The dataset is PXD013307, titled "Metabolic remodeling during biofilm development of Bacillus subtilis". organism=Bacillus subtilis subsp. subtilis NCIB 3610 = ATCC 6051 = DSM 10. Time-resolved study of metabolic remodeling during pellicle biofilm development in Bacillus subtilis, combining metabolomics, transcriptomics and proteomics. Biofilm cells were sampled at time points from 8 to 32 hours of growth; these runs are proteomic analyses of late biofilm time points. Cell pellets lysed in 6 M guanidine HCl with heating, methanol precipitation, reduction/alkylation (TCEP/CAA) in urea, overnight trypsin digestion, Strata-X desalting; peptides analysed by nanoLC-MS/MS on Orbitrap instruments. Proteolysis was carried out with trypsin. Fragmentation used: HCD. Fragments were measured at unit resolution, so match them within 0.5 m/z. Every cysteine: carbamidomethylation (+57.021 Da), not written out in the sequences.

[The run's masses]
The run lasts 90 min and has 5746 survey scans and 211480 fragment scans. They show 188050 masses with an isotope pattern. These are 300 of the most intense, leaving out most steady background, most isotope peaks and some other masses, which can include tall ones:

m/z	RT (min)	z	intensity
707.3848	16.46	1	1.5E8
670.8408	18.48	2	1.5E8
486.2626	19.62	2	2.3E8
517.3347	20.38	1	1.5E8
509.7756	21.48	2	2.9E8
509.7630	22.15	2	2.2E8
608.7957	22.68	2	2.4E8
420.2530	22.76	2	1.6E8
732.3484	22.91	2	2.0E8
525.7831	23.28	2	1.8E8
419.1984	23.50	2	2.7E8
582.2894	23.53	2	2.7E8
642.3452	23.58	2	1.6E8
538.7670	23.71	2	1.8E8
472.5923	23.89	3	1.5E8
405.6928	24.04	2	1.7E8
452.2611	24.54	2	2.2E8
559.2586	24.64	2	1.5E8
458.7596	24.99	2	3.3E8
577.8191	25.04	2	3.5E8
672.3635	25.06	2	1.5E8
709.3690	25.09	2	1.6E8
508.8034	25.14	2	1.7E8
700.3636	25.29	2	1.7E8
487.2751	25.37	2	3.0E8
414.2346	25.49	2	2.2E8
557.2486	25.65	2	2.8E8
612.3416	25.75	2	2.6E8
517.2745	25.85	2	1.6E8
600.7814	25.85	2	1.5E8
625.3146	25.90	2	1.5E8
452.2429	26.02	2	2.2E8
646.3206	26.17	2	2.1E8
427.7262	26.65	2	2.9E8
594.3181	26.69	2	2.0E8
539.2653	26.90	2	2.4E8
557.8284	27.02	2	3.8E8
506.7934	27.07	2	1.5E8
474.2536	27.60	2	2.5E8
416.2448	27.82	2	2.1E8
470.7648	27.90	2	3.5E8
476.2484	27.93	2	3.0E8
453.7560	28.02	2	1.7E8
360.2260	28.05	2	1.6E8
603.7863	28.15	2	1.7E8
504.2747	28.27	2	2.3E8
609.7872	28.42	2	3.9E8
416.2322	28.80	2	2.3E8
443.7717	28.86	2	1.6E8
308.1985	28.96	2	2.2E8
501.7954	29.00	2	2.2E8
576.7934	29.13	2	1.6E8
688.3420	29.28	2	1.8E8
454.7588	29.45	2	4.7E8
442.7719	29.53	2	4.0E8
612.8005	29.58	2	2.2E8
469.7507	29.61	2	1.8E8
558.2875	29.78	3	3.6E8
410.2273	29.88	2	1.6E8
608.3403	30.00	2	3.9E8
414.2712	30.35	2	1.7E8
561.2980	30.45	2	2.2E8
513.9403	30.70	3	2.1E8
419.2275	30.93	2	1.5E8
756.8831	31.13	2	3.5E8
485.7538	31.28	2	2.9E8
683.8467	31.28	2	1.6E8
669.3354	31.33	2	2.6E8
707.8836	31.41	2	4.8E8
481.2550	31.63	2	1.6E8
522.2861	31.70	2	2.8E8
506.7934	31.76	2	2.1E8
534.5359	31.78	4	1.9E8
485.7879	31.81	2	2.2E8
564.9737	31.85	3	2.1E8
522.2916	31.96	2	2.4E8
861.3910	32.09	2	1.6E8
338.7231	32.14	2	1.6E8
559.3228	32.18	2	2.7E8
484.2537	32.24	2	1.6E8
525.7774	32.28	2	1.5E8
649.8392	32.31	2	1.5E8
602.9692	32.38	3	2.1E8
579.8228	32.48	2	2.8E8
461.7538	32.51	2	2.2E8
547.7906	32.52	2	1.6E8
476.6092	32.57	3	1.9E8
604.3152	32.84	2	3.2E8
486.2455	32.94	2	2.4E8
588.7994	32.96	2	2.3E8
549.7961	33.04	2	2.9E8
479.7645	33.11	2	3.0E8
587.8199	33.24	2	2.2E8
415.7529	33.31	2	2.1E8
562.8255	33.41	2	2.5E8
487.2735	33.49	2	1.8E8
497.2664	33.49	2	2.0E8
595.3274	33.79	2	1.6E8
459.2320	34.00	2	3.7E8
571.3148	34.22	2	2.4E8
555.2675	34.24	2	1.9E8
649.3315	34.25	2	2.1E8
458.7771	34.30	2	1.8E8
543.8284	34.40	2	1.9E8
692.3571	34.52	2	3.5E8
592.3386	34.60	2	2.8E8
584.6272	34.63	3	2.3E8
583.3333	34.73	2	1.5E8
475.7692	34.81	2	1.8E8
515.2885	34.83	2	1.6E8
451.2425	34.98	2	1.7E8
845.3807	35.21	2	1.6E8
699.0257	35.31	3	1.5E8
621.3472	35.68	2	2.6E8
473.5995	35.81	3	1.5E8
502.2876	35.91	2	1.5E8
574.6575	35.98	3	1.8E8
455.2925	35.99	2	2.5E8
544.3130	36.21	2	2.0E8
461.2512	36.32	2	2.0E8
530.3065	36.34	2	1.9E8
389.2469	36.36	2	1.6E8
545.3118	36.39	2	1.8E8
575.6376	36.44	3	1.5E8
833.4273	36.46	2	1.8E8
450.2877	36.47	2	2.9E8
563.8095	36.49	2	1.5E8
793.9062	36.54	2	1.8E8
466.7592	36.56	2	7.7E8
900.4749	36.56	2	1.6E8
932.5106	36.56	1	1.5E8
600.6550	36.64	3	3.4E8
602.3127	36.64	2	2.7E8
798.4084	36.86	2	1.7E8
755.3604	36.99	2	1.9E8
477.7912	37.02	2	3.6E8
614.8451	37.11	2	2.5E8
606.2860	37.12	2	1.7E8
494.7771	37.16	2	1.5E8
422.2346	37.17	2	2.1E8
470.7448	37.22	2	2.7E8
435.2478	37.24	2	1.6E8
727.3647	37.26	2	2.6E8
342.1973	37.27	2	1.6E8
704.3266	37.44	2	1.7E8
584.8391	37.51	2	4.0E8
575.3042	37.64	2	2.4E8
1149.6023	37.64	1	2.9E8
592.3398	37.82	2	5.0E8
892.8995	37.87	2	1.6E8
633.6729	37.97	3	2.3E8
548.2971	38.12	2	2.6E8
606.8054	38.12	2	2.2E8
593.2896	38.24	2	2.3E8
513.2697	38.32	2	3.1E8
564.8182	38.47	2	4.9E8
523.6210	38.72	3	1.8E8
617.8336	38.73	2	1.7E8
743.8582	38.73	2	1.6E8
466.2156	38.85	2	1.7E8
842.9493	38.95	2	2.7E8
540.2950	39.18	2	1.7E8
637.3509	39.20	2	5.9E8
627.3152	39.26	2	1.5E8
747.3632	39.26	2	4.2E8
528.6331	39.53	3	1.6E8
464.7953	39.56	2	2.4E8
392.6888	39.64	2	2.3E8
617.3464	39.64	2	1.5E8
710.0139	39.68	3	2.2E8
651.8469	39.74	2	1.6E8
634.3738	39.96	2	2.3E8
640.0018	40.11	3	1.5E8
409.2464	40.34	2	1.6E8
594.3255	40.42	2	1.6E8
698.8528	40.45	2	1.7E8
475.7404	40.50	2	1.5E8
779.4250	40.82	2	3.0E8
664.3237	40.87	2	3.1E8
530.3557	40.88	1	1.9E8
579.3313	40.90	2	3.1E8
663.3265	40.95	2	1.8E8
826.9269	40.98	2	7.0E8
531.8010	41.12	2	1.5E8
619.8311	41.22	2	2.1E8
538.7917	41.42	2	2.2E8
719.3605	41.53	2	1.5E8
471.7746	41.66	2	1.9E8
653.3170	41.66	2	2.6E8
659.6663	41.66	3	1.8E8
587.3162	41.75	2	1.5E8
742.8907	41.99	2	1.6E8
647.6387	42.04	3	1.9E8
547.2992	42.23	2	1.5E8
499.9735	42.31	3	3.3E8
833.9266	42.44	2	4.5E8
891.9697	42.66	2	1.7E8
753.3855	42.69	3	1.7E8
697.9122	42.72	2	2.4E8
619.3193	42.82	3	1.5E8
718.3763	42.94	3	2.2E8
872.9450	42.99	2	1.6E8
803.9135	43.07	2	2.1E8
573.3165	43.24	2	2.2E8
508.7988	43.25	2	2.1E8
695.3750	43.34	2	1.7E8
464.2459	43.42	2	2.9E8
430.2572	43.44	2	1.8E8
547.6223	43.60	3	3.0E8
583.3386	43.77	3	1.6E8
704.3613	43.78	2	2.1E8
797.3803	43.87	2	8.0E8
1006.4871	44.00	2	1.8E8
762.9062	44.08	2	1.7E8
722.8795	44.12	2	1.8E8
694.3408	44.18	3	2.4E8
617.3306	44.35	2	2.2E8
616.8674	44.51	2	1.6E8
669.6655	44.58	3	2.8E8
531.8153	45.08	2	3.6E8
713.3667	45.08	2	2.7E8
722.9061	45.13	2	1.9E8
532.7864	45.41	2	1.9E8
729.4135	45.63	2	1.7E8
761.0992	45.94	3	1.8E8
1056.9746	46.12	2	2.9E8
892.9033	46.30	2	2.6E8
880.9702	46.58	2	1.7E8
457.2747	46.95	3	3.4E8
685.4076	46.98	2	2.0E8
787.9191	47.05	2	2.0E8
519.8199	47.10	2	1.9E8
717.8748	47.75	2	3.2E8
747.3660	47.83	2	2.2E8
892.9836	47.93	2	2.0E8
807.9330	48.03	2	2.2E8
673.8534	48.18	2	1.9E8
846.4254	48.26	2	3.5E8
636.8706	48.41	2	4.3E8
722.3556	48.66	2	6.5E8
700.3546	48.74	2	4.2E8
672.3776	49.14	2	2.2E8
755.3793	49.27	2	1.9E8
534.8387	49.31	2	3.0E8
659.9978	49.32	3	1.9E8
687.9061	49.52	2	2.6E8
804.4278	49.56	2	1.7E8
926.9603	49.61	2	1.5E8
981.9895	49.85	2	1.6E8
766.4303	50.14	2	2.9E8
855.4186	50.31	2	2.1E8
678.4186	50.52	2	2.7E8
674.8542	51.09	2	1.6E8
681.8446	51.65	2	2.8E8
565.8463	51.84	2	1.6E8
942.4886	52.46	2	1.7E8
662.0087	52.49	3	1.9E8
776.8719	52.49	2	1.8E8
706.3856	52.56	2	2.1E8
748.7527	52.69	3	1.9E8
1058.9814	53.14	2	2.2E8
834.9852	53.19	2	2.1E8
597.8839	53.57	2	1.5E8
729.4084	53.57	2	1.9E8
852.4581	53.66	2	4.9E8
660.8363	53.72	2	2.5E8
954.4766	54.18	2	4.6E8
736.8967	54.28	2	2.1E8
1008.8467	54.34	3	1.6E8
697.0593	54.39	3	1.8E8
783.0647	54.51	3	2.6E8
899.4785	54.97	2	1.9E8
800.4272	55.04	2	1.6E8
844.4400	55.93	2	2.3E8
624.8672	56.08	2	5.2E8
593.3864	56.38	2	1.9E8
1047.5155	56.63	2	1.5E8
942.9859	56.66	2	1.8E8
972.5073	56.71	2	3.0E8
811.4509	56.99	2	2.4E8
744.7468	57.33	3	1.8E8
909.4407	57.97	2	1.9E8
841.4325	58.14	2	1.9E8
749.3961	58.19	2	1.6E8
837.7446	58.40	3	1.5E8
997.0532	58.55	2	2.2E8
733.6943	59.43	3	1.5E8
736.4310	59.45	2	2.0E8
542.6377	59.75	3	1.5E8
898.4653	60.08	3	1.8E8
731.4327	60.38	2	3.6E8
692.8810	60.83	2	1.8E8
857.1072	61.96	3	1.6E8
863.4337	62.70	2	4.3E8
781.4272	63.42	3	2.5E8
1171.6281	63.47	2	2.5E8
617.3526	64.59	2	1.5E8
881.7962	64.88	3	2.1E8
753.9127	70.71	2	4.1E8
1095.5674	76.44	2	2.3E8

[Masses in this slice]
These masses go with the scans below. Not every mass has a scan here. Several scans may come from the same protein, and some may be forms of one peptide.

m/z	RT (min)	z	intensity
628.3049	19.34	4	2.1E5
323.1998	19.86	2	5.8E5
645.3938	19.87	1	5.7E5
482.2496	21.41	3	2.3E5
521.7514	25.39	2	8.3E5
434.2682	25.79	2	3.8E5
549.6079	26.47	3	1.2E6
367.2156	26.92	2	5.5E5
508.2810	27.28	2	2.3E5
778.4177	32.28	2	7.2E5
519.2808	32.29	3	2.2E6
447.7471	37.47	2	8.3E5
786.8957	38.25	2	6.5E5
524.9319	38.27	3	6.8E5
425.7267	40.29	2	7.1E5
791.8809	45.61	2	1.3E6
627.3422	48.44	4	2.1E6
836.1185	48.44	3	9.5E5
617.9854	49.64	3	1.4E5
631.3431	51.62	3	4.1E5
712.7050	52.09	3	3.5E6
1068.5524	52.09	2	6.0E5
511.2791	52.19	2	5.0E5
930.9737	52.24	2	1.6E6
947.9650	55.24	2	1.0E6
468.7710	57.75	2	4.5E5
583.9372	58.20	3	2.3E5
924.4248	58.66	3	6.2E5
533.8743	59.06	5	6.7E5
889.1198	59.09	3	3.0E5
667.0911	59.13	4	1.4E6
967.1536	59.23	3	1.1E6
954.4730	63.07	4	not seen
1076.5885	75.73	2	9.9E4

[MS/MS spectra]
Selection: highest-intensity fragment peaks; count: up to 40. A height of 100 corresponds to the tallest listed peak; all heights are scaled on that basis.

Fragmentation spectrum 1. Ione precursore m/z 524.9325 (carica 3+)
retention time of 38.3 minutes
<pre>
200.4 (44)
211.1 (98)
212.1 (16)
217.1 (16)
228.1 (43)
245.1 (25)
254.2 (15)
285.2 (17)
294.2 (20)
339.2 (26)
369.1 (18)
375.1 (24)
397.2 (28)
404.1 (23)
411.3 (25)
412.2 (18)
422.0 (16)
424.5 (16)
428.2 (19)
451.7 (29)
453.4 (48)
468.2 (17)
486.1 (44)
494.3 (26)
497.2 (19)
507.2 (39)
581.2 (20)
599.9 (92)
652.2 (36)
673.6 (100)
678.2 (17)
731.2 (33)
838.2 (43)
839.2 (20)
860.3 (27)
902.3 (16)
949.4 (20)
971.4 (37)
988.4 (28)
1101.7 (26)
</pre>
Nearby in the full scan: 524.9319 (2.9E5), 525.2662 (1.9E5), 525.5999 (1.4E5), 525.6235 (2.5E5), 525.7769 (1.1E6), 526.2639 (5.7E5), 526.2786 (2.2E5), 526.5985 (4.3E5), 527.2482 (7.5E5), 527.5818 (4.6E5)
Fragment assignments:
294.2,y2
731.2,y6
860.3,y7
988.4,y8
1101.7,y9
599.9,y10^2+
673.6,y11^2+
228.1,b2
375.1,b3
211.1,b2-NH3
422.0,b7^2+ or y7-H2O^2+
Sequence: NIFPIQEGDQHFK (confident)
Protein: Uncharacterized protein YeaD (yeaD, P94475)

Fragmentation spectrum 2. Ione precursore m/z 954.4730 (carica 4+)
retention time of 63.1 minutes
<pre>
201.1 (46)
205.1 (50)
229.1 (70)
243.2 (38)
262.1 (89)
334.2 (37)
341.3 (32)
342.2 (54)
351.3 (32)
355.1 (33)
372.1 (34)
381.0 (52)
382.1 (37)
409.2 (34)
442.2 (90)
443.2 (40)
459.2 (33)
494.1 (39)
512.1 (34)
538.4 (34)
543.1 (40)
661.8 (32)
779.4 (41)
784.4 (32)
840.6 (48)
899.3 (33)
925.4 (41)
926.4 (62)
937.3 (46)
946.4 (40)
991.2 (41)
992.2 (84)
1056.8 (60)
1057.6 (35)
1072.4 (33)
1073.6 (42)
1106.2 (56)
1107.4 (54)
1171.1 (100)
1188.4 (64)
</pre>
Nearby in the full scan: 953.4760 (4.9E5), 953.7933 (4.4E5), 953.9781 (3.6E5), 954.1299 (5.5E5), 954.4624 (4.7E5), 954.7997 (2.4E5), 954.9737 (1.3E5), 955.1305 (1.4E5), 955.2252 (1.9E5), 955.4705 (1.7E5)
Fragment assignments: -
Sequence: not identified

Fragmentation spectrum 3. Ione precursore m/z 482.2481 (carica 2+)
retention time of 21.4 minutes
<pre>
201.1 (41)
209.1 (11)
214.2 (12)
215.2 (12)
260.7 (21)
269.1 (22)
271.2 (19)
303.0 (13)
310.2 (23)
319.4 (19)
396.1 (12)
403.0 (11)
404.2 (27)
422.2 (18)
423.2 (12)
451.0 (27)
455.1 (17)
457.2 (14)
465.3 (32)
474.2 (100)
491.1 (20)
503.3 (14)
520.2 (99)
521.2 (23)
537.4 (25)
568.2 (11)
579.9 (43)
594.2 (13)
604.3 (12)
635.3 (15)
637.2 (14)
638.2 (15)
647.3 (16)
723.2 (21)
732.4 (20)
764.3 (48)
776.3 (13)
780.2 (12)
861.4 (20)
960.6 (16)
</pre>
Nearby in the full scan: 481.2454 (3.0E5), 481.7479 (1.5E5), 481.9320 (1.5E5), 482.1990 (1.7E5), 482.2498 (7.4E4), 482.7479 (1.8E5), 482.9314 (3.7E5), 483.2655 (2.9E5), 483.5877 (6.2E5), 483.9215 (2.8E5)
Fragment assignments: -
Sequence: not identified

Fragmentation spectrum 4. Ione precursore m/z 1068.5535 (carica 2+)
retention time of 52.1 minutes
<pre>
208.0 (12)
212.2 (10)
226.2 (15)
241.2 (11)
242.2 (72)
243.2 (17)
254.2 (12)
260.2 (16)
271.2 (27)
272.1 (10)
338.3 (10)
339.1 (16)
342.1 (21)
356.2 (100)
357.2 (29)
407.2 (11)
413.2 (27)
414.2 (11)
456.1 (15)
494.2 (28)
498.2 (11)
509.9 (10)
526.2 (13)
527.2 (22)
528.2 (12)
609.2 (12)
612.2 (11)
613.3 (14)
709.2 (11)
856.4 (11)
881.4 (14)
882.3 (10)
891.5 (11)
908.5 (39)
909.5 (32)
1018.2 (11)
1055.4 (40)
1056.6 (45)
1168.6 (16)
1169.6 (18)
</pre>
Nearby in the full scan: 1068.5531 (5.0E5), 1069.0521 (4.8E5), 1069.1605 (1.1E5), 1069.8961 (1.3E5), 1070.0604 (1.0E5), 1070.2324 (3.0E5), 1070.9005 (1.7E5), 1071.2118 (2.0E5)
Fragment assignments:
260.2,y2
407.2,y3
494.2,y4
609.2,y5
908.5,y8
1055.4,y9
1168.6,y10
242.2,b2
356.2,b3
881.4,b8
338.3,b3-H2O
339.1,b3-NH3
357.2,b3 isotope
Sequence: LKNPDEALSLFGNQDSFLK (confident)
Protein: PhoH-like protein (phoH, P46343)

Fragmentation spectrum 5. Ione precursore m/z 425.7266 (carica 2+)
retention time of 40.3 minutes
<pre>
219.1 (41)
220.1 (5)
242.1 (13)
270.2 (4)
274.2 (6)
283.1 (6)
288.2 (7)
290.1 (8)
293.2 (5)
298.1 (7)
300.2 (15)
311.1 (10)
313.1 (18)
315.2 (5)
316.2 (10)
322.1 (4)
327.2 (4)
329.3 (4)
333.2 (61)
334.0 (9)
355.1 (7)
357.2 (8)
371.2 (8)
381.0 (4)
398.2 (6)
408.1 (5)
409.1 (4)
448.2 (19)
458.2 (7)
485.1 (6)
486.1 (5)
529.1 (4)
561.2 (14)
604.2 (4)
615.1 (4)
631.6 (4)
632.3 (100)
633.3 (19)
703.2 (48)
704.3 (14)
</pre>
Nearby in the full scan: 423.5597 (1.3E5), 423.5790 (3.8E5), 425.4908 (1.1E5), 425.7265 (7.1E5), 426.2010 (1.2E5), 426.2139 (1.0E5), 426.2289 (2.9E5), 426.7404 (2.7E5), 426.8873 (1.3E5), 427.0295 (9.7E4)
Fragment assignments:
333.2,y2
448.2,y3
561.2,y4
632.3,y5
703.2,y6
219.1,b2
290.1,b3
315.2,y2-H2O
316.2,y2-NH3
633.3,y5 isotope
Sequence: FAALDWK (confident)
Protein: Uncharacterized protein YeaD (yeaD, P94475)

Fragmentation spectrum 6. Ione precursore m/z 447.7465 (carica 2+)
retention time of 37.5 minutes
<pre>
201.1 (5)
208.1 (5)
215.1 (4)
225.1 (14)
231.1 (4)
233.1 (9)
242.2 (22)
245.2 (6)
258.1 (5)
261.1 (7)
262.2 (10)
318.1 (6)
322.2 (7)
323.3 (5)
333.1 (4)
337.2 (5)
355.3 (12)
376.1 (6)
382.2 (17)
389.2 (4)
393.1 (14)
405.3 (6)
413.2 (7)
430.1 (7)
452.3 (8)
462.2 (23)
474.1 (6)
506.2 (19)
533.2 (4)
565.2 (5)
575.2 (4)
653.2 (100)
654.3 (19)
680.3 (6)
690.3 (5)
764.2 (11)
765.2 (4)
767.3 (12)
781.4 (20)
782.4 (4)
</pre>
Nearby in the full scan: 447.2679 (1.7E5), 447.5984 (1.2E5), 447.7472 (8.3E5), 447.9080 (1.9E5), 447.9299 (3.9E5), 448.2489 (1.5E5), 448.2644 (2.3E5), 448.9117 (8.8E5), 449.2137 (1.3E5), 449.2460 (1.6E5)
Fragment assignments:
262.2,y2
393.1,y3
506.2,y4
653.2,y5
781.4,y6
242.2,b2
389.2,b3
376.1,y3-NH3
382.2,y6-H2O^2+
225.1,b2-NH3
654.3,y5 isotope
782.4,y6 isotope
Sequence: IQFIMSR (confident)
Protein: DNA polymerase III subunit alpha (dnaE, O34623)

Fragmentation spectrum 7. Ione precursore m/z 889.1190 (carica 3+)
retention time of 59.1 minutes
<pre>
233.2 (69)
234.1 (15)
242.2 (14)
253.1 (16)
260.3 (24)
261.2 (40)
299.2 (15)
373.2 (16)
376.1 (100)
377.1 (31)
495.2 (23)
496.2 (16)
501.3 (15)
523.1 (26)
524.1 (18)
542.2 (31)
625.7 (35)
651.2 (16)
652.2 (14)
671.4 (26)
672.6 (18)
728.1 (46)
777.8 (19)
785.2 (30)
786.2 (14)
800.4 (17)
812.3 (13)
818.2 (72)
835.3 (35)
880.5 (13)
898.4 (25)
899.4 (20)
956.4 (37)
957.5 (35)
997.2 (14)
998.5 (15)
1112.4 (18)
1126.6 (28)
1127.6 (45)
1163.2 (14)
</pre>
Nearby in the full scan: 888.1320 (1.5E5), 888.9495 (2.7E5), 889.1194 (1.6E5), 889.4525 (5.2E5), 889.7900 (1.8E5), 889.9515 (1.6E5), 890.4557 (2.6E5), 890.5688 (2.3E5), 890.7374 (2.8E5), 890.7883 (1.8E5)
Fragment assignments:
542.2,y4
728.1,y6
785.2,y7
898.4,y8
1112.4,y10
625.7,y11^2+
777.8,b13^2+
835.3,b14^2+
786.2,y7 isotope
Sequence: VDPYLRPLYDALHDVLGADHTER (probable)
Protein: PhoH-like protein (phoH, P46343)

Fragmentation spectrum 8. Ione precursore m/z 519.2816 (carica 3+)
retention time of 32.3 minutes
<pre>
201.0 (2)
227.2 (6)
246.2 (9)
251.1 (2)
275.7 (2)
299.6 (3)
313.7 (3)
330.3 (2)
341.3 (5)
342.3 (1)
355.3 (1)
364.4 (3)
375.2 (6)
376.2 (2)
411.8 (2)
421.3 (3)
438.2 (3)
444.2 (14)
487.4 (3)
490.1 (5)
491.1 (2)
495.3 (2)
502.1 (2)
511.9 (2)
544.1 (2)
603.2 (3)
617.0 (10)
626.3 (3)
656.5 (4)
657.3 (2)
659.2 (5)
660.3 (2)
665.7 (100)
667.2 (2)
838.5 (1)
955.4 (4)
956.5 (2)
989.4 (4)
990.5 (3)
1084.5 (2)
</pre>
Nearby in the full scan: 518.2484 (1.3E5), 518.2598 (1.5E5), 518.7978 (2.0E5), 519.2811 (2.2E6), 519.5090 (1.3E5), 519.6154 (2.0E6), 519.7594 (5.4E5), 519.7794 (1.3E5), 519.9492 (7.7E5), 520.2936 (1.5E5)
Fragment assignments:
246.2,y2
375.2,y3
490.1,y4
603.2,y5
989.4,y9
617.0,y11^2+
665.7,y12^2+
444.2,y12^3+
227.2,b2
376.2,y3 isotope
491.1,y4 isotope
Sequence: LIPSRPGMTLDEAR (confident)
Protein: DNA polymerase III subunit alpha (dnaE, O34623)

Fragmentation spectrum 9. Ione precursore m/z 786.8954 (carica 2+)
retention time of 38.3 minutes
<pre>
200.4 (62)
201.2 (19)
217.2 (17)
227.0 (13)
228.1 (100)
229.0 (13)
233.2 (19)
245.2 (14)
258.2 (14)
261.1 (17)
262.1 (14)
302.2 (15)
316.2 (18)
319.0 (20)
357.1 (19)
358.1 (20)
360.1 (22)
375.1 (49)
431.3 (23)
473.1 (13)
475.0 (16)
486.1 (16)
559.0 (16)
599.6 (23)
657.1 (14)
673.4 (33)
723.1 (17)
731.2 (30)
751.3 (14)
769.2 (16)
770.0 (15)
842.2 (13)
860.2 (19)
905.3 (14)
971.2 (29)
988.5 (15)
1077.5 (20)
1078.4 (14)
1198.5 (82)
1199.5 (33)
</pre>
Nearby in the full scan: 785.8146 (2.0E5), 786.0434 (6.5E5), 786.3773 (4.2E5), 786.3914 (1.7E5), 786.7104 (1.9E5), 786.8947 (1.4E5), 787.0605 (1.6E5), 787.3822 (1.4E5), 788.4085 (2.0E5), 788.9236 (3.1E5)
Same neutral mass as scan 1, at another charge and at about the same time. Recurring here: scan 1's b2, b3, y6, y7, y8, y10^2+ and y11^2+.
Fragment assignments:
431.3,y3
559.0,y4
731.2,y6
860.2,y7
988.5,y8
1198.5,y10
599.6,y10^2+
673.4,y11^2+
228.1,b2
375.1,b3
357.1,b3-H2O
358.1,b3-NH3
200.4,a2
1199.5,y10 isotope
Sequence: NIFPIQEGDQHFK (confident)
Protein: Uncharacterized protein YeaD (yeaD, P94475)

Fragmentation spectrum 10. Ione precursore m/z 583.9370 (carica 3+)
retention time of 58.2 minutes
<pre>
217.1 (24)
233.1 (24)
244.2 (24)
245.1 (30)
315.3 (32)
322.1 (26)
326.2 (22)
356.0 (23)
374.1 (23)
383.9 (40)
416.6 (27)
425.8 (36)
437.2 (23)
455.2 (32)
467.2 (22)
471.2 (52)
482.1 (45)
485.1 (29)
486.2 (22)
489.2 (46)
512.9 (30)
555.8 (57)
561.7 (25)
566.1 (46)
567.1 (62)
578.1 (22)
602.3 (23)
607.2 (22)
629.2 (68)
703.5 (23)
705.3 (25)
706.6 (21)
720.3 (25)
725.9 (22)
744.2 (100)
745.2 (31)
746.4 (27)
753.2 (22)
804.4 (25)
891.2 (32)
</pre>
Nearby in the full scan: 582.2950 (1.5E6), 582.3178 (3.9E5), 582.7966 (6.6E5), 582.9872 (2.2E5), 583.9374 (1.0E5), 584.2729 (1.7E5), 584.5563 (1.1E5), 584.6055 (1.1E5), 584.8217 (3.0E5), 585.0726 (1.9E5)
Fragment assignments:
322.1,y2
482.1,y3
629.2,y4
315.3,y4^2+
744.2,y5
891.2,y6
374.1,b6^2+
561.7,b9^2+
437.2,y6-H2O^2+
485.1,b4-NH3
578.1,precursor-H2O^3+
745.2,y5 isotope
Sequence: EKPFEDLFDFCFR (confident)
Protein: DNA polymerase III subunit alpha (dnaE, O34623)

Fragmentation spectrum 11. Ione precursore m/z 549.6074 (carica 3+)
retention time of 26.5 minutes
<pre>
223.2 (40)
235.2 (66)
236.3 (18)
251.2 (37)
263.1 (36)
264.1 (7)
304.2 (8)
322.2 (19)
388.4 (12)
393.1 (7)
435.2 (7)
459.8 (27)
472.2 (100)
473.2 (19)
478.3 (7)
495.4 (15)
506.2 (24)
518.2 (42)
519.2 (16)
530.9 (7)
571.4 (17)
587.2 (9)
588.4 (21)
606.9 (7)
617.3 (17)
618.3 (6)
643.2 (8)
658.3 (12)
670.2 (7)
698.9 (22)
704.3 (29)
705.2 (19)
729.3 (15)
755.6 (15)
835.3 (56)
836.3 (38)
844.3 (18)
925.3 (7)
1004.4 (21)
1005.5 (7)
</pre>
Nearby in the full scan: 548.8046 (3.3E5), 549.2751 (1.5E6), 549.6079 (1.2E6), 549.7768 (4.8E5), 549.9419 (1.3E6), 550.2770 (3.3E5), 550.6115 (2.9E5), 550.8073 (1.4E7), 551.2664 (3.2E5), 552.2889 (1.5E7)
Fragment assignments:
472.2,y4
587.2,y5
658.3,y6
729.3,y7
844.3,y8
1004.4,y9
571.4,y10^2+
606.9,y11^2+
698.9,y13^2+
755.6,y14^2+
251.2,b2
435.2,b4
506.2,b5
643.2,b6
459.8,b8^2+
495.4,b9^2+
530.9,b10^2+
588.4,b11^2+
304.2,b3-H2O
393.1,b7-H2O^2+
223.2,a2
478.3,a5
322.2,b6^2+ or b3
473.2,y4 isotope
1005.5,y9 isotope
Sequence: HLAIAHCDAADPISR (confident)
Protein: Uncharacterized protein YeaD (yeaD, P94475)

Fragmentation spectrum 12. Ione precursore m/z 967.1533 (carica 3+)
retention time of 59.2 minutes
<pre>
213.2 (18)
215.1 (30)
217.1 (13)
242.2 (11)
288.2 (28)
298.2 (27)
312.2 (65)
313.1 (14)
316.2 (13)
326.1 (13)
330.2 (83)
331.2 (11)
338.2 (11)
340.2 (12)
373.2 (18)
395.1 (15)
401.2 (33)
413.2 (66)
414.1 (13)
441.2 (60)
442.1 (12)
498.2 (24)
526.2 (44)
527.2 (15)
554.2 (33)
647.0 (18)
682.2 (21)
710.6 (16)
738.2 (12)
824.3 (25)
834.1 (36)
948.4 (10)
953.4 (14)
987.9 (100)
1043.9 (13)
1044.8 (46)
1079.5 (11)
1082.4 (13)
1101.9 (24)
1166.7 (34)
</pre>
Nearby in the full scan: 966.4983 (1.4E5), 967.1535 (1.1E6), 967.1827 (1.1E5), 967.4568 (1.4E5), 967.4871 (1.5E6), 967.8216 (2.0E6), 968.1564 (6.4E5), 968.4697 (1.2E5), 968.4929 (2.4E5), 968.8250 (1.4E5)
Fragment assignments:
338.2,y2
824.3,y6
413.2,y6^2+
953.4,y7
1082.4,y8
647.0,y10^2+
987.9,y16^2+
1043.9,y17^2+
1101.9,y18^2+
834.1,y21^3+
215.1,b2
330.2,b3
401.2,b4
498.2,b5
312.2,b3-H2O
Sequence: LTDAPAEDLPDLDLKPLEEMQNIYR (confident)
Protein: DNA polymerase III subunit alpha (dnaE, O34623)

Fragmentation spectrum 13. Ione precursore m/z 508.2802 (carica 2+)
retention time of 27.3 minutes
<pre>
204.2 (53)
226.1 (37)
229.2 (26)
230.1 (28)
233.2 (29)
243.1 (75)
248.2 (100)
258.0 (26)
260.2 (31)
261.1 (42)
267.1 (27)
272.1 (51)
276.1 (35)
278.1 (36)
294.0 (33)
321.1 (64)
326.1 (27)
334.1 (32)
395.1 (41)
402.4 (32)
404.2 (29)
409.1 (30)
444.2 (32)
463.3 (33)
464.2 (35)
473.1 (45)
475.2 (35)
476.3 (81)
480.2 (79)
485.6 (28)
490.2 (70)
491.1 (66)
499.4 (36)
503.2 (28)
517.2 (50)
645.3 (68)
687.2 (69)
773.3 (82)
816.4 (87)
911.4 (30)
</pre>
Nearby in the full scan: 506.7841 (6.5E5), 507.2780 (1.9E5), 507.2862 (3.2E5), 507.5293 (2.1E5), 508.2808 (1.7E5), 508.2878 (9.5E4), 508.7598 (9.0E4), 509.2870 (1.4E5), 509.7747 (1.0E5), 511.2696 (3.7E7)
Fragment assignments:
204.2,y2
404.2,y4
475.2,y5
645.3,y7
773.3,y9
243.1,b3
226.1,b3-NH3
499.4,precursor-H2O^2+
Sequence: NGAGAGLASIGK (probable)
Protein: Uncharacterized protein YeaD (yeaD, P94475)

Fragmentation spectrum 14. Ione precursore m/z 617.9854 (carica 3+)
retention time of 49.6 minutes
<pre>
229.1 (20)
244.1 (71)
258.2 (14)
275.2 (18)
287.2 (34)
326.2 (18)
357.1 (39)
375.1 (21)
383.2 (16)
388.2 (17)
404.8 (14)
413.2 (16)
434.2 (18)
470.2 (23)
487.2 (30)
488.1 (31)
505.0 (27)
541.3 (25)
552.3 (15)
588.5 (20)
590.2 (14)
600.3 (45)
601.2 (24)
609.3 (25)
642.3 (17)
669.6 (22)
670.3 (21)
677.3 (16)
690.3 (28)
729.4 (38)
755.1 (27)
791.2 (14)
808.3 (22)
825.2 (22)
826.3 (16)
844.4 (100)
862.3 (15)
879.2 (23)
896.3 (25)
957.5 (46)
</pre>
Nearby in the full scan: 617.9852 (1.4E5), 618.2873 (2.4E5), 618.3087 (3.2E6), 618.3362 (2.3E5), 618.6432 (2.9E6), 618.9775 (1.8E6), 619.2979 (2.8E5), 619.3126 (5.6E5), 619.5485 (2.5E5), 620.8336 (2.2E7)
Fragment assignments:
690.3,y6
588.5,y10^2+
670.3,y11^2+
755.1,y13^2+
862.3,y15^2+
677.3,b6
326.2,b3-H2O
383.2,b4-H2O
Sequence: ETLGIYFSNHPLSAFR (probable)
Protein: DNA polymerase III subunit alpha (dnaE, O34623)

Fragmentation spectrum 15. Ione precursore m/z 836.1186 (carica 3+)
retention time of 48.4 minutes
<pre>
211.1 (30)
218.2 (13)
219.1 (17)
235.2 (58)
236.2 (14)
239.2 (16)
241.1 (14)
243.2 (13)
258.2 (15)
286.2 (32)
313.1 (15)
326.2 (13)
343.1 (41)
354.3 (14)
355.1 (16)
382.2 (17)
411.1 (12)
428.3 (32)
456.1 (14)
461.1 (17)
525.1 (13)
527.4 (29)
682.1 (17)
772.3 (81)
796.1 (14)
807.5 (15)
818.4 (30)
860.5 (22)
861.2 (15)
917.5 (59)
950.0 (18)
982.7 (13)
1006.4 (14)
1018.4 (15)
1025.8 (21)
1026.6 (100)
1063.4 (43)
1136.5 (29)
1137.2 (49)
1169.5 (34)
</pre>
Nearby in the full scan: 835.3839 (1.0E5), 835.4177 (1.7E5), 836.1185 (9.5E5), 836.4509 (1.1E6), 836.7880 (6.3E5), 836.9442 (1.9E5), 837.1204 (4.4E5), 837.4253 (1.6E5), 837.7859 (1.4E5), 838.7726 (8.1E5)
Fragment assignments:
218.2,y2
527.4,y5
1018.4,y9
682.1,y12^2+
796.1,y14^2+
860.5,y15^2+
982.7,y17^2+
286.2,b3
343.1,b4
456.1,b5
258.2,a3
Sequence: GIDGISMIELDQTDVVRHPLVAK (confident)
Protein: PhoH-like protein (phoH, P46343)

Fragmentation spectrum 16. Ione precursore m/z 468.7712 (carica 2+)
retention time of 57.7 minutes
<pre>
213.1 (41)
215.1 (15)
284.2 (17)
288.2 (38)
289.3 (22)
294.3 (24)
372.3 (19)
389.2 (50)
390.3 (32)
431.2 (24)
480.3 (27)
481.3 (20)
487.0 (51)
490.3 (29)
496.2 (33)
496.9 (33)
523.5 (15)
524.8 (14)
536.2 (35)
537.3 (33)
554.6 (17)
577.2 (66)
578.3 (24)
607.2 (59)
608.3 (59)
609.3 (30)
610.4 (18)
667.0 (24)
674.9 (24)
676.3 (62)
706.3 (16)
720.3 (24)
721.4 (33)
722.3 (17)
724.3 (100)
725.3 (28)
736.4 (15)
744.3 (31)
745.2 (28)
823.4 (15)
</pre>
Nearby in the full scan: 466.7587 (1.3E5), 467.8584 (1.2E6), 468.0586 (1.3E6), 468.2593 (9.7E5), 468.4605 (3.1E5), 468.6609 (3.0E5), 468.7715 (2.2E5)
Fragment assignments:
294.3,y2
480.3,y3
577.2,y4
724.3,y5
823.4,y6
213.1,b2
578.3,y4 isotope
725.3,y5 isotope
Sequence: LVFPWFK (probable)
Protein: Uncharacterized protein YeaD (yeaD, P94475)

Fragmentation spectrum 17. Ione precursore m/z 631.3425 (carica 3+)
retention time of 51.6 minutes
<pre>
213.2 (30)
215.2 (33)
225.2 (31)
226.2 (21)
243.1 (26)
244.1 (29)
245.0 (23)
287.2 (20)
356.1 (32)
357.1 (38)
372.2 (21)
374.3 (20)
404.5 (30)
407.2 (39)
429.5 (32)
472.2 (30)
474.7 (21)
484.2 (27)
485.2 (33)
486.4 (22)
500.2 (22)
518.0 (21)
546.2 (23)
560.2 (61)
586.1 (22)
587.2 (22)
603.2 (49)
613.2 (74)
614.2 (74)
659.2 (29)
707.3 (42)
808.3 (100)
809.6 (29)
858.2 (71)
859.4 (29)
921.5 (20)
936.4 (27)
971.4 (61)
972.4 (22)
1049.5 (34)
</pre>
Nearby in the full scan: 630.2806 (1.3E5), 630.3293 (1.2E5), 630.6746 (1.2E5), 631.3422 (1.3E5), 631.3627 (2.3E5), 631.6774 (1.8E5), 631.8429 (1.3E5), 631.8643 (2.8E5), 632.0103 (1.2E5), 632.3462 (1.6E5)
Fragment assignments:
707.3,y7
808.3,y8
404.5,y8^2+
921.5,y9
518.0,y10^2+
659.2,b6
858.2,b8
429.5,b8^2+
971.4,b9
560.2,b5 or y6
859.4,b8 isotope
972.4,b9 isotope
Sequence: YGAMHVAQIITFGTLAAK (probable)
Protein: DNA polymerase III subunit alpha (dnaE, O34623)

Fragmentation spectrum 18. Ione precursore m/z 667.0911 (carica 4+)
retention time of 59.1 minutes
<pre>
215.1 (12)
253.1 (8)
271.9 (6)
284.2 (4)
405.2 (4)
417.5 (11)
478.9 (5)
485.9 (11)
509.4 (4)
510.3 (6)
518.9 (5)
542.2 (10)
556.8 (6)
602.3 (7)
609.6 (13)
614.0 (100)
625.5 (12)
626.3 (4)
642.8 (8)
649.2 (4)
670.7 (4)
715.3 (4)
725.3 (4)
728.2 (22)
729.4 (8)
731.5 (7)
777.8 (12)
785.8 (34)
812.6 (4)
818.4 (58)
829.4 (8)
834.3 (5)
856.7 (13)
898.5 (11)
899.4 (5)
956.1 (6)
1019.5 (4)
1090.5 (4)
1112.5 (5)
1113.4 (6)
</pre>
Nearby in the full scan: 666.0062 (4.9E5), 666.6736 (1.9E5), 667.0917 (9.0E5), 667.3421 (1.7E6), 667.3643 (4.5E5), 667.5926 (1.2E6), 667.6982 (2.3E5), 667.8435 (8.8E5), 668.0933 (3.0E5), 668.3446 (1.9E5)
Same neutral mass as scan 7, in a different charge state and at about the same time. Recurring here: that scan's b13^2+, y4, y6, y8, y10 and y11^2+.
Fragment assignments:
405.2,y3
542.2,y4
271.9,y4^2+
728.2,y6
898.5,y8
1112.5,y10
556.8,y10^2+
625.5,y11^2+
417.5,y11^3+
856.7,y15^2+
785.8,y20^3+
215.1,b2
777.8,b13^2+
284.2,a3
729.4,y6 isotope
899.4,y8 isotope
Sequence: VDPYLRPLYDALHDVLGADHTER (confident)
Protein: PhoH-like protein (phoH, P46343)

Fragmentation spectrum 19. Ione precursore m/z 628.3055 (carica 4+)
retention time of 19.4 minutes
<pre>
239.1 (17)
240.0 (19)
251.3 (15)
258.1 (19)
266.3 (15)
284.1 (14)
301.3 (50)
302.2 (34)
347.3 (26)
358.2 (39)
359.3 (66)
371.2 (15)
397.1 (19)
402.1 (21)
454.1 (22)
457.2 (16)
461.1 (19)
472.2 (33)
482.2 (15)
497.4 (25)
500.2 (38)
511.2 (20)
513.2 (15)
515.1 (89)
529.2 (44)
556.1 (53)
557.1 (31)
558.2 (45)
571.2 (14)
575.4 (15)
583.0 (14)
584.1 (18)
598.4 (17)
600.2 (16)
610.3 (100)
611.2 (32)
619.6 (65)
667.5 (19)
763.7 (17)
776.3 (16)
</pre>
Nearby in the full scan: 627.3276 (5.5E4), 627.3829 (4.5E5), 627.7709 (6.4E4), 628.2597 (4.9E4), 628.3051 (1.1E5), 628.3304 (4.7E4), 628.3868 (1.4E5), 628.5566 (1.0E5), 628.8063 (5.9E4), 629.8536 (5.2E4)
Fragment assignments:
776.3,y8
763.7,y14^2+
667.5,y20^3+
266.3,b2
284.1,b5^2+
482.2,a4
Sequence: HQEDGVSGSSPIHQHHSSVAASVR with an M+1 precursor (unlikely)
Protein: Uncharacterized protein YeaD (yeaD, P94475), if the peptide is right

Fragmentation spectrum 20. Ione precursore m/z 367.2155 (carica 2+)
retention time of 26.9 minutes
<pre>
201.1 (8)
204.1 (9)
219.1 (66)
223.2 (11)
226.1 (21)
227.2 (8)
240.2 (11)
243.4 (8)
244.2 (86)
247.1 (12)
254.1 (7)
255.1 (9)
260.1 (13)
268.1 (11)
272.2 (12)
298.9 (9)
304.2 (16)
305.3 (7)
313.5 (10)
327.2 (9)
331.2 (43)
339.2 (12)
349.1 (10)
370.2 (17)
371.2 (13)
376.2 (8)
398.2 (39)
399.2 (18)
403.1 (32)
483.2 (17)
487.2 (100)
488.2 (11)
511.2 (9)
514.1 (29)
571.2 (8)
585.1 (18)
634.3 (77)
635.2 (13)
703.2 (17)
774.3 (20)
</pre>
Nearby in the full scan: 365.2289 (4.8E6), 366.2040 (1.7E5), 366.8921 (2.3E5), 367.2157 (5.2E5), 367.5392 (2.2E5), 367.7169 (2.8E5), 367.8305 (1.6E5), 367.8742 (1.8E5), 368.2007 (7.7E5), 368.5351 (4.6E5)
Fragment assignments:
244.2,y2
331.2,y3
487.2,y5
634.3,y6
247.1,b2
304.2,b3
403.1,b4
226.1,y2-H2O
219.1,a2
488.2,y5 isotope
635.2,y6 isotope
Sequence: VFGVSPK (confident)
Protein: DNA polymerase III subunit alpha (dnaE, O34623)

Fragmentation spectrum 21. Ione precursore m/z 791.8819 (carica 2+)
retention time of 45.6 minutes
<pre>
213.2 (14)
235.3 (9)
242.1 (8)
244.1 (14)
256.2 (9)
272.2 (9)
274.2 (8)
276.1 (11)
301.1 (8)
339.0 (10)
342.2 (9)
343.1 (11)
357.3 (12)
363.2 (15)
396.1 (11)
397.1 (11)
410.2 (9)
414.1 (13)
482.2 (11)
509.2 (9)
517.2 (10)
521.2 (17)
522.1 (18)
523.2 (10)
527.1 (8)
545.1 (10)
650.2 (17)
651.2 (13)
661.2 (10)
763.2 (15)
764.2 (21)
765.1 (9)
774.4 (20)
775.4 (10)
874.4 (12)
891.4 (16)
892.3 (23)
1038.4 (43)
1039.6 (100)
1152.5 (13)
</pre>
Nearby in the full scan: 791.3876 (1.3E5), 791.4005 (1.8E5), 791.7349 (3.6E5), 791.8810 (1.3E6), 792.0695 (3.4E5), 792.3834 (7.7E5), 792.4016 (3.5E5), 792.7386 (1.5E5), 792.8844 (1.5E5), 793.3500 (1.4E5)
Fragment assignments:
363.2,y3
521.2,y5
650.2,y6
763.2,y7
891.4,y8
1038.4,y9
274.2,b3
545.1,b6
874.4,y8-NH3
414.1,b5-H2O
527.1,b6-H2O
517.2,a6
Sequence: GDTTGIFQLESAGMR (confident)
Protein: DNA polymerase III subunit alpha (dnaE, O34623)

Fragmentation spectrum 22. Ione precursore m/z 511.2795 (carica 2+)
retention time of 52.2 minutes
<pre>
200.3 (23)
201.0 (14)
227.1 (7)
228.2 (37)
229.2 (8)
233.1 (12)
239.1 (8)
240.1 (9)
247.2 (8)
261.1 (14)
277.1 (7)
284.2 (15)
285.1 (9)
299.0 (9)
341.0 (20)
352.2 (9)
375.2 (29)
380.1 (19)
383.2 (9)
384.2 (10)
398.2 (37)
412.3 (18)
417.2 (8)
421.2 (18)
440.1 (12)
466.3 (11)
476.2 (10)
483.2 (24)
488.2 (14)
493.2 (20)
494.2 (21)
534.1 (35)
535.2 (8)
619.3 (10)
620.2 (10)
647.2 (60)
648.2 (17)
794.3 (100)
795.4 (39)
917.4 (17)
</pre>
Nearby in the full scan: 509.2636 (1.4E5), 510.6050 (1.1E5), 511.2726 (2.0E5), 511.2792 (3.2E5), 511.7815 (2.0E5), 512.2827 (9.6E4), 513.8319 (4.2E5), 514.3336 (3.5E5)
Fragment assignments:
421.2,y3
534.1,y4
647.2,y5
794.3,y6
398.2,y6^2+
228.2,b2
375.2,b3
488.2,b4
535.2,y4 isotope
648.2,y5 isotope
795.4,y6 isotope
Sequence: NLFLLMDR (probable)
Protein: Uncharacterized protein YeaD (yeaD, P94475)

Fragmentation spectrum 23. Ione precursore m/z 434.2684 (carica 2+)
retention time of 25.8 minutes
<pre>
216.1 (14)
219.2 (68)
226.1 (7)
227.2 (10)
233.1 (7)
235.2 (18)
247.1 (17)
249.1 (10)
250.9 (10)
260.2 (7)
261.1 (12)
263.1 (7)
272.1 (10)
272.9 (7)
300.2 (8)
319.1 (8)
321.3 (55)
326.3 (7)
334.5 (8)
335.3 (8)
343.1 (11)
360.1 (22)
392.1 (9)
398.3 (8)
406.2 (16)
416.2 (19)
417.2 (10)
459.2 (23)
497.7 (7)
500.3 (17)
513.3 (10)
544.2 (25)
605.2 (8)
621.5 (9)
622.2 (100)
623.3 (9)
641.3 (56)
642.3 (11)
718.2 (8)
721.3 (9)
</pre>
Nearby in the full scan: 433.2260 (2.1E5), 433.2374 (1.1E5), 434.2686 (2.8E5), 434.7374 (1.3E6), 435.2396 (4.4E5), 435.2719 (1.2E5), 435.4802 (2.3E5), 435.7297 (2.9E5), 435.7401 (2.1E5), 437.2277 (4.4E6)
Fragment assignments:
261.1,y2
360.1,y3
544.2,y5
641.3,y6
321.3,y6^2+
227.2,b2
721.3,b7
343.1,y3-NH3
642.3,y6 isotope
Sequence: ILPPSVNK (confident)
Protein: DNA polymerase III subunit alpha (dnaE, O34623)

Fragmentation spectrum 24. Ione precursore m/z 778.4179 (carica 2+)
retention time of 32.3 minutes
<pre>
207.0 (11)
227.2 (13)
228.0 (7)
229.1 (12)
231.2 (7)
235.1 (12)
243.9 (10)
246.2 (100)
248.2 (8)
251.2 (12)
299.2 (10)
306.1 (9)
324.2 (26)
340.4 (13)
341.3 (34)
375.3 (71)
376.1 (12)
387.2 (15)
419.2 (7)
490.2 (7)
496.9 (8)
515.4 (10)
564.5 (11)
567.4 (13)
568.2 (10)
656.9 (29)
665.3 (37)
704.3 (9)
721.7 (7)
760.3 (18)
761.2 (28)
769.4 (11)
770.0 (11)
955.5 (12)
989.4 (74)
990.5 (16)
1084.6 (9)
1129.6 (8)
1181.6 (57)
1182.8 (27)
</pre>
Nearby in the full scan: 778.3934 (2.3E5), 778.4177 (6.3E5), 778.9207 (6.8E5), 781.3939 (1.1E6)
Same neutral mass as scan 8, in a different charge state and at about the same time. Shared peaks include that scan's b2, y2, y3, y4, y9 and y12^2+.
Fragment assignments:
246.2,y2
375.3,y3
490.2,y4
704.3,y6
989.4,y9
665.3,y12^2+
227.2,b2
324.2,b3
567.4,b5
1181.6,b11
229.1,y2-NH3
564.5,y10-H2O^2+
769.4,precursor-H2O^2+
376.1,y3 isotope
990.5,y9 isotope
1182.8,b11 isotope
Sequence: LIPSRPGMTLDEAR (confident)
Protein: DNA polymerase III subunit alpha (dnaE, O34623)

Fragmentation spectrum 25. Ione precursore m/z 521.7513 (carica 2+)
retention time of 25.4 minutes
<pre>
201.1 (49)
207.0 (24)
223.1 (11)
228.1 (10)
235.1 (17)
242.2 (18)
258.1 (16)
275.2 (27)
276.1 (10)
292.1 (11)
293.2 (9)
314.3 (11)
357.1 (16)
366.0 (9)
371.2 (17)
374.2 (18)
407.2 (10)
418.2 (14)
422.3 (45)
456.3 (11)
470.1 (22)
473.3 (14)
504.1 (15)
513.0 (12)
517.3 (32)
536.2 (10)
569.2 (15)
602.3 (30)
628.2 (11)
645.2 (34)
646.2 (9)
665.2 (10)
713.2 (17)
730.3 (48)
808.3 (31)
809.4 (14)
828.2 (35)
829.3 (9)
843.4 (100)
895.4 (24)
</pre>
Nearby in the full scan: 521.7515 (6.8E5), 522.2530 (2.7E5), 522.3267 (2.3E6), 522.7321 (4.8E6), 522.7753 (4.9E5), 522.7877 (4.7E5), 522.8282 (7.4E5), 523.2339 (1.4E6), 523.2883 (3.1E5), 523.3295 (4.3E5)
Fragment assignments:
418.2,y3
517.3,y4
645.2,y5
808.3,y6
895.4,y7
235.1,b2
207.0,a2
513.0,precursor-H2O^2+
646.2,y5 isotope
809.4,y6 isotope
Sequence: FSYQVNER (probable)
Protein: Uncharacterized protein YeaD (yeaD, P94475)

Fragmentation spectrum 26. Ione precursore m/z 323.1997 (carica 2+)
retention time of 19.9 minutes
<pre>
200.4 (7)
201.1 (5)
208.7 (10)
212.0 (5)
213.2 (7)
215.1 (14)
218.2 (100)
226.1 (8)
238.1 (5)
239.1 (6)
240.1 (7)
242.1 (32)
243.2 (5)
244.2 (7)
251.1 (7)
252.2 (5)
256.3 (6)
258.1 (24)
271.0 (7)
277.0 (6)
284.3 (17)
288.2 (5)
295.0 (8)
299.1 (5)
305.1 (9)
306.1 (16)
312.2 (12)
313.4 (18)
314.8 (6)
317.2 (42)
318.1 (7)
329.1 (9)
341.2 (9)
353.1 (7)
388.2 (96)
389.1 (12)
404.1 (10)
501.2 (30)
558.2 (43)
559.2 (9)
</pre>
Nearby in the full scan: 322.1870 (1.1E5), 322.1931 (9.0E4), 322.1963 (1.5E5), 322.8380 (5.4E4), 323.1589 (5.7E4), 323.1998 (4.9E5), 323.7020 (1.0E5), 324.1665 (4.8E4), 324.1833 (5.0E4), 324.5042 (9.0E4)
Fragment assignments:
218.2,y2
317.2,y3
388.2,y4
501.2,y5
558.2,y6
258.1,b3
329.1,b4
299.1,y3-H2O
240.1,b3-H2O
389.1,y4 isotope
559.2,y6 isotope
Sequence: SGLAVAK (probable)
Protein: PhoH-like protein (phoH, P46343)

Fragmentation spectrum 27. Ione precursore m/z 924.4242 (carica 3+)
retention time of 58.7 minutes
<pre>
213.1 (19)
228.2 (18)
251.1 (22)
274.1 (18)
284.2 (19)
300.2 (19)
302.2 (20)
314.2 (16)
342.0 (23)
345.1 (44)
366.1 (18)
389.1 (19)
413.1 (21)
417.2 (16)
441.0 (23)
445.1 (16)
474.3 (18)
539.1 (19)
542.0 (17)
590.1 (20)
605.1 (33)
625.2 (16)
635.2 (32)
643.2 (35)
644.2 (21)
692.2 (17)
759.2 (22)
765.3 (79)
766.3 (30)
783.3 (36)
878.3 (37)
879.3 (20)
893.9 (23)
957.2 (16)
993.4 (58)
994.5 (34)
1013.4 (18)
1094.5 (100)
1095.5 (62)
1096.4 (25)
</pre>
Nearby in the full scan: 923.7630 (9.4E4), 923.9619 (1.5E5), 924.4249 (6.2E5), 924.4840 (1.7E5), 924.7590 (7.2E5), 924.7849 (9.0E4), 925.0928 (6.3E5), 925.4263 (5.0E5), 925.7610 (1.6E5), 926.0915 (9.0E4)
Fragment assignments:
345.1,y3
474.3,y4
605.1,y5
765.3,y6
878.3,y7
993.4,y8
1094.5,y9
445.1,b4
643.2,b6
1013.4,b10
783.3,b15^2+
625.2,b6-H2O
692.2,b14-H2O^2+
766.3,y6 isotope
879.3,y7 isotope
994.5,y8 isotope
1095.5,y9 isotope
Sequence: LPSFPTPDGTSADDYLTDICMEGLR (probable)
Protein: DNA polymerase III subunit alpha (dnaE, O34623)

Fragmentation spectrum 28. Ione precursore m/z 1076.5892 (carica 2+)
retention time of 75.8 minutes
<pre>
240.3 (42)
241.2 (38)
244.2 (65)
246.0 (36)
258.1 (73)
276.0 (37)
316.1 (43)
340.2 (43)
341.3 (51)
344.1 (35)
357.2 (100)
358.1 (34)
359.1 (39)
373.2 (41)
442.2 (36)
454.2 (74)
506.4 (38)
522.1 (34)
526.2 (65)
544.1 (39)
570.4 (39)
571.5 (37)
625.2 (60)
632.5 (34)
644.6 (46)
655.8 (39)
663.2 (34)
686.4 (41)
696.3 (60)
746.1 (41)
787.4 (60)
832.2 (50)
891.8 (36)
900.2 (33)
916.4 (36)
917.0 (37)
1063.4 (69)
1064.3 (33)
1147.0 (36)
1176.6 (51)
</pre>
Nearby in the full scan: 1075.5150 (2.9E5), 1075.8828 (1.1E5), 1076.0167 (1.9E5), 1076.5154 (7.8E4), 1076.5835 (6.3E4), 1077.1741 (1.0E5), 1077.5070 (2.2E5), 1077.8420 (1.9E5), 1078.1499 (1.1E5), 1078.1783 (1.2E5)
Fragment assignments:
357.2,y3
686.4,y6
787.4,y7
1063.4,y9
1176.6,y10
344.1,b5
544.1,b7
526.2,b7-H2O
696.3,b9-H2O
358.1,y3 isotope
1064.3,y9 isotope
Sequence: GSAAGSLVAYVLYITDVDPIK (probable)
Protein: DNA polymerase III subunit alpha (dnaE, O34623)

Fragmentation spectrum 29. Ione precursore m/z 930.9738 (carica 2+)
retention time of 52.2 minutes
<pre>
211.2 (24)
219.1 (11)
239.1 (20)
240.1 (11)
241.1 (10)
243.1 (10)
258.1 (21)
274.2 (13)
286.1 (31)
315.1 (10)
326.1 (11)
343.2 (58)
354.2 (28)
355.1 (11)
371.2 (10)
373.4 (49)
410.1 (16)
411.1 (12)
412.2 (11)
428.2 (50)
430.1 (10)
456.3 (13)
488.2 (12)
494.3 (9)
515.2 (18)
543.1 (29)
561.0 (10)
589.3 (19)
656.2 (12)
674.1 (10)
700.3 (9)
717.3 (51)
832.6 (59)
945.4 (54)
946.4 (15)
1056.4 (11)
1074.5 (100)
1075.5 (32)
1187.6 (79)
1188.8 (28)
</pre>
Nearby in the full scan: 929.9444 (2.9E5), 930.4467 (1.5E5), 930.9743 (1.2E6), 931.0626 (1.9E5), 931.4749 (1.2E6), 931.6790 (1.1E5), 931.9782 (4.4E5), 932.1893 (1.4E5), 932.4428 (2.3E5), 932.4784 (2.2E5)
Compared with scan 15, the neutral mass is about 645.40 Da lighter. Recurring here: that scan's b3, b4 and b5. Shifted by that mass: scan 15's y9 to 373.4 (y3 here).
Fragment assignments:
274.2,y2
373.4,y3
488.2,y4
589.3,y5
717.3,y6
832.6,y7
945.4,y8
1074.5,y9
1187.6,y10
286.1,b3
343.2,b4
456.3,b5
543.1,b6
700.3,y6-NH3
326.1,b4-NH3
656.2,b7-H2O
258.1,a3
315.1,a4
428.2,a5
515.2,a6
946.4,y8 isotope
1075.5,y9 isotope
1188.8,y10 isotope
Sequence: GIDGISMIELDQTDVVR (confident)
Protein: PhoH-like protein (phoH, P46343)

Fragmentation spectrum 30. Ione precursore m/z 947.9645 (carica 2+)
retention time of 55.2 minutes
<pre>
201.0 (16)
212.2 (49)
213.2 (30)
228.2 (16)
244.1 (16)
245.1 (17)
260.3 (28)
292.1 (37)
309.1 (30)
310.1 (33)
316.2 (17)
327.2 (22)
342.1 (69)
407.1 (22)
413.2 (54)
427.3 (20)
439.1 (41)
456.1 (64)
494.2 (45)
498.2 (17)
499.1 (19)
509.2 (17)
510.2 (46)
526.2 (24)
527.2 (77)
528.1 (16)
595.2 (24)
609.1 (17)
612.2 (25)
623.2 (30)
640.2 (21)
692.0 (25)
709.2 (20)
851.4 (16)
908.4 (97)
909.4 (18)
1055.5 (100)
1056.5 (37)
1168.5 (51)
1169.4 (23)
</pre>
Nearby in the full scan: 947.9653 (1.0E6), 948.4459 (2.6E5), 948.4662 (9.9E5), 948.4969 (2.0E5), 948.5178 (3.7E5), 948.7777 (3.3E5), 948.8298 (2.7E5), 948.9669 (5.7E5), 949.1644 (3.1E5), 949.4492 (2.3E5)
Compared with scan 4, the neutral mass is about 241.18 Da lighter. The peaks in common include that scan's y2, y3, y4, y5, y8, y9 and y10. Shifted by that mass: that scan's b8 to 640.2 (b6 here).
Fragment assignments:
260.3,y2
407.1,y3
494.2,y4
609.1,y5
851.4,y7
908.4,y8
1055.5,y9
1168.5,y10
212.2,b2
327.2,b3
456.1,b4
527.2,b5
640.2,b6
309.1,b3-H2O
310.1,b3-NH3
439.1,b4-NH3
509.2,b5-H2O
510.2,b5-NH3
623.2,b6-NH3
709.2,b7-H2O
499.1,a5
612.2,a6
528.1,b5 isotope
909.4,y8 isotope
1056.5,y9 isotope
1169.4,y10 isotope
Sequence: NPDEALSLFGNQDSFLK (confident)
Protein: PhoH-like protein (phoH, P46343)

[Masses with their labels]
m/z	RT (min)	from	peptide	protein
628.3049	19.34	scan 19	HQEDGVSGSSPIHQHHSSVAASVR with an M+1 precursor (only a guess)	yeaD, if the peptide is right
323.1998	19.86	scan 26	SGLAVAK	phoH
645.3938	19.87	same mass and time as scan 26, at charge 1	SGLAVAK	phoH
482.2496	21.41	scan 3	unlabelled	-
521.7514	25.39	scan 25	FSYQVNER	yeaD
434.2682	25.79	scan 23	ILPPSVNK	dnaE
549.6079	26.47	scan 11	HLAIAHCDAADPISR	yeaD
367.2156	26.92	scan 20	VFGVSPK	dnaE
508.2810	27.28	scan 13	NGAGAGLASIGK	yeaD
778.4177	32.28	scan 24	LIPSRPGMTLDEAR	dnaE
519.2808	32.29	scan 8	LIPSRPGMTLDEAR	dnaE
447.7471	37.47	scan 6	IQFIMSR	dnaE
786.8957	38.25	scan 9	NIFPIQEGDQHFK	yeaD
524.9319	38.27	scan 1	NIFPIQEGDQHFK	yeaD
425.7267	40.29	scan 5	FAALDWK	yeaD
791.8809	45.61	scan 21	GDTTGIFQLESAGMR	dnaE
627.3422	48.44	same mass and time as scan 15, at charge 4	GIDGISMIELDQTDVVRHPLVAK	phoH
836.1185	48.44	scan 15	GIDGISMIELDQTDVVRHPLVAK	phoH
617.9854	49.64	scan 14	ETLGIYFSNHPLSAFR	dnaE
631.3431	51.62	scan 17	YGAMHVAQIITFGTLAAK	dnaE
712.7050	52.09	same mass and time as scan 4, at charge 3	LKNPDEALSLFGNQDSFLK	phoH
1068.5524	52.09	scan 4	LKNPDEALSLFGNQDSFLK	phoH
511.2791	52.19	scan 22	NLFLLMDR	yeaD
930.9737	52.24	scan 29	GIDGISMIELDQTDVVR	phoH
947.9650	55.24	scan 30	NPDEALSLFGNQDSFLK	phoH
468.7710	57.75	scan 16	LVFPWFK	yeaD
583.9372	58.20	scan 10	EKPFEDLFDFCFR	dnaE
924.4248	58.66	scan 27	LPSFPTPDGTSADDYLTDICMEGLR	dnaE
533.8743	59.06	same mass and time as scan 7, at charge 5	VDPYLRPLYDALHDVLGADHTER	phoH
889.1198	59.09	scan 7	VDPYLRPLYDALHDVLGADHTER	phoH
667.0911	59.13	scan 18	VDPYLRPLYDALHDVLGADHTER	phoH
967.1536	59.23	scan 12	LTDAPAEDLPDLDLKPLEEMQNIYR	dnaE
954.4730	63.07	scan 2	unlabelled	-
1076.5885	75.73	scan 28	GSAAGSLVAYVLYITDVDPIK	dnaE

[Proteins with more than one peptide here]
- Scans 1, 5, 9, 11, 13, 16, 22 and 25: 7 peptides of Uncharacterized protein YeaD (yeaD, P94475). These scans cover residues 118-124, 178-185, 217-223, 243-250, 273-284, 287-299 and 304-318 of its 398 residues. Scan 19 may belong here too.
- Scans 4, 7, 15, 18, 26, 29 and 30: 6 peptides of PhoH-like protein (phoH, P46343). These scans cover residues 12-30, 187-209, 277-283 and 288-310 of its 319 residues.
- Scans 6, 8, 10, 12, 14, 17, 20, 21, 23, 24, 27 and 28: 11 peptides of DNA polymerase III subunit alpha (dnaE, O34623). These scans cover residues 217-241, 268-292, 344-364, 403-420, 429-435, 443-456, 579-593, 780-787, 823-835, 917-932 and 1021-1027 of its 1115 residues.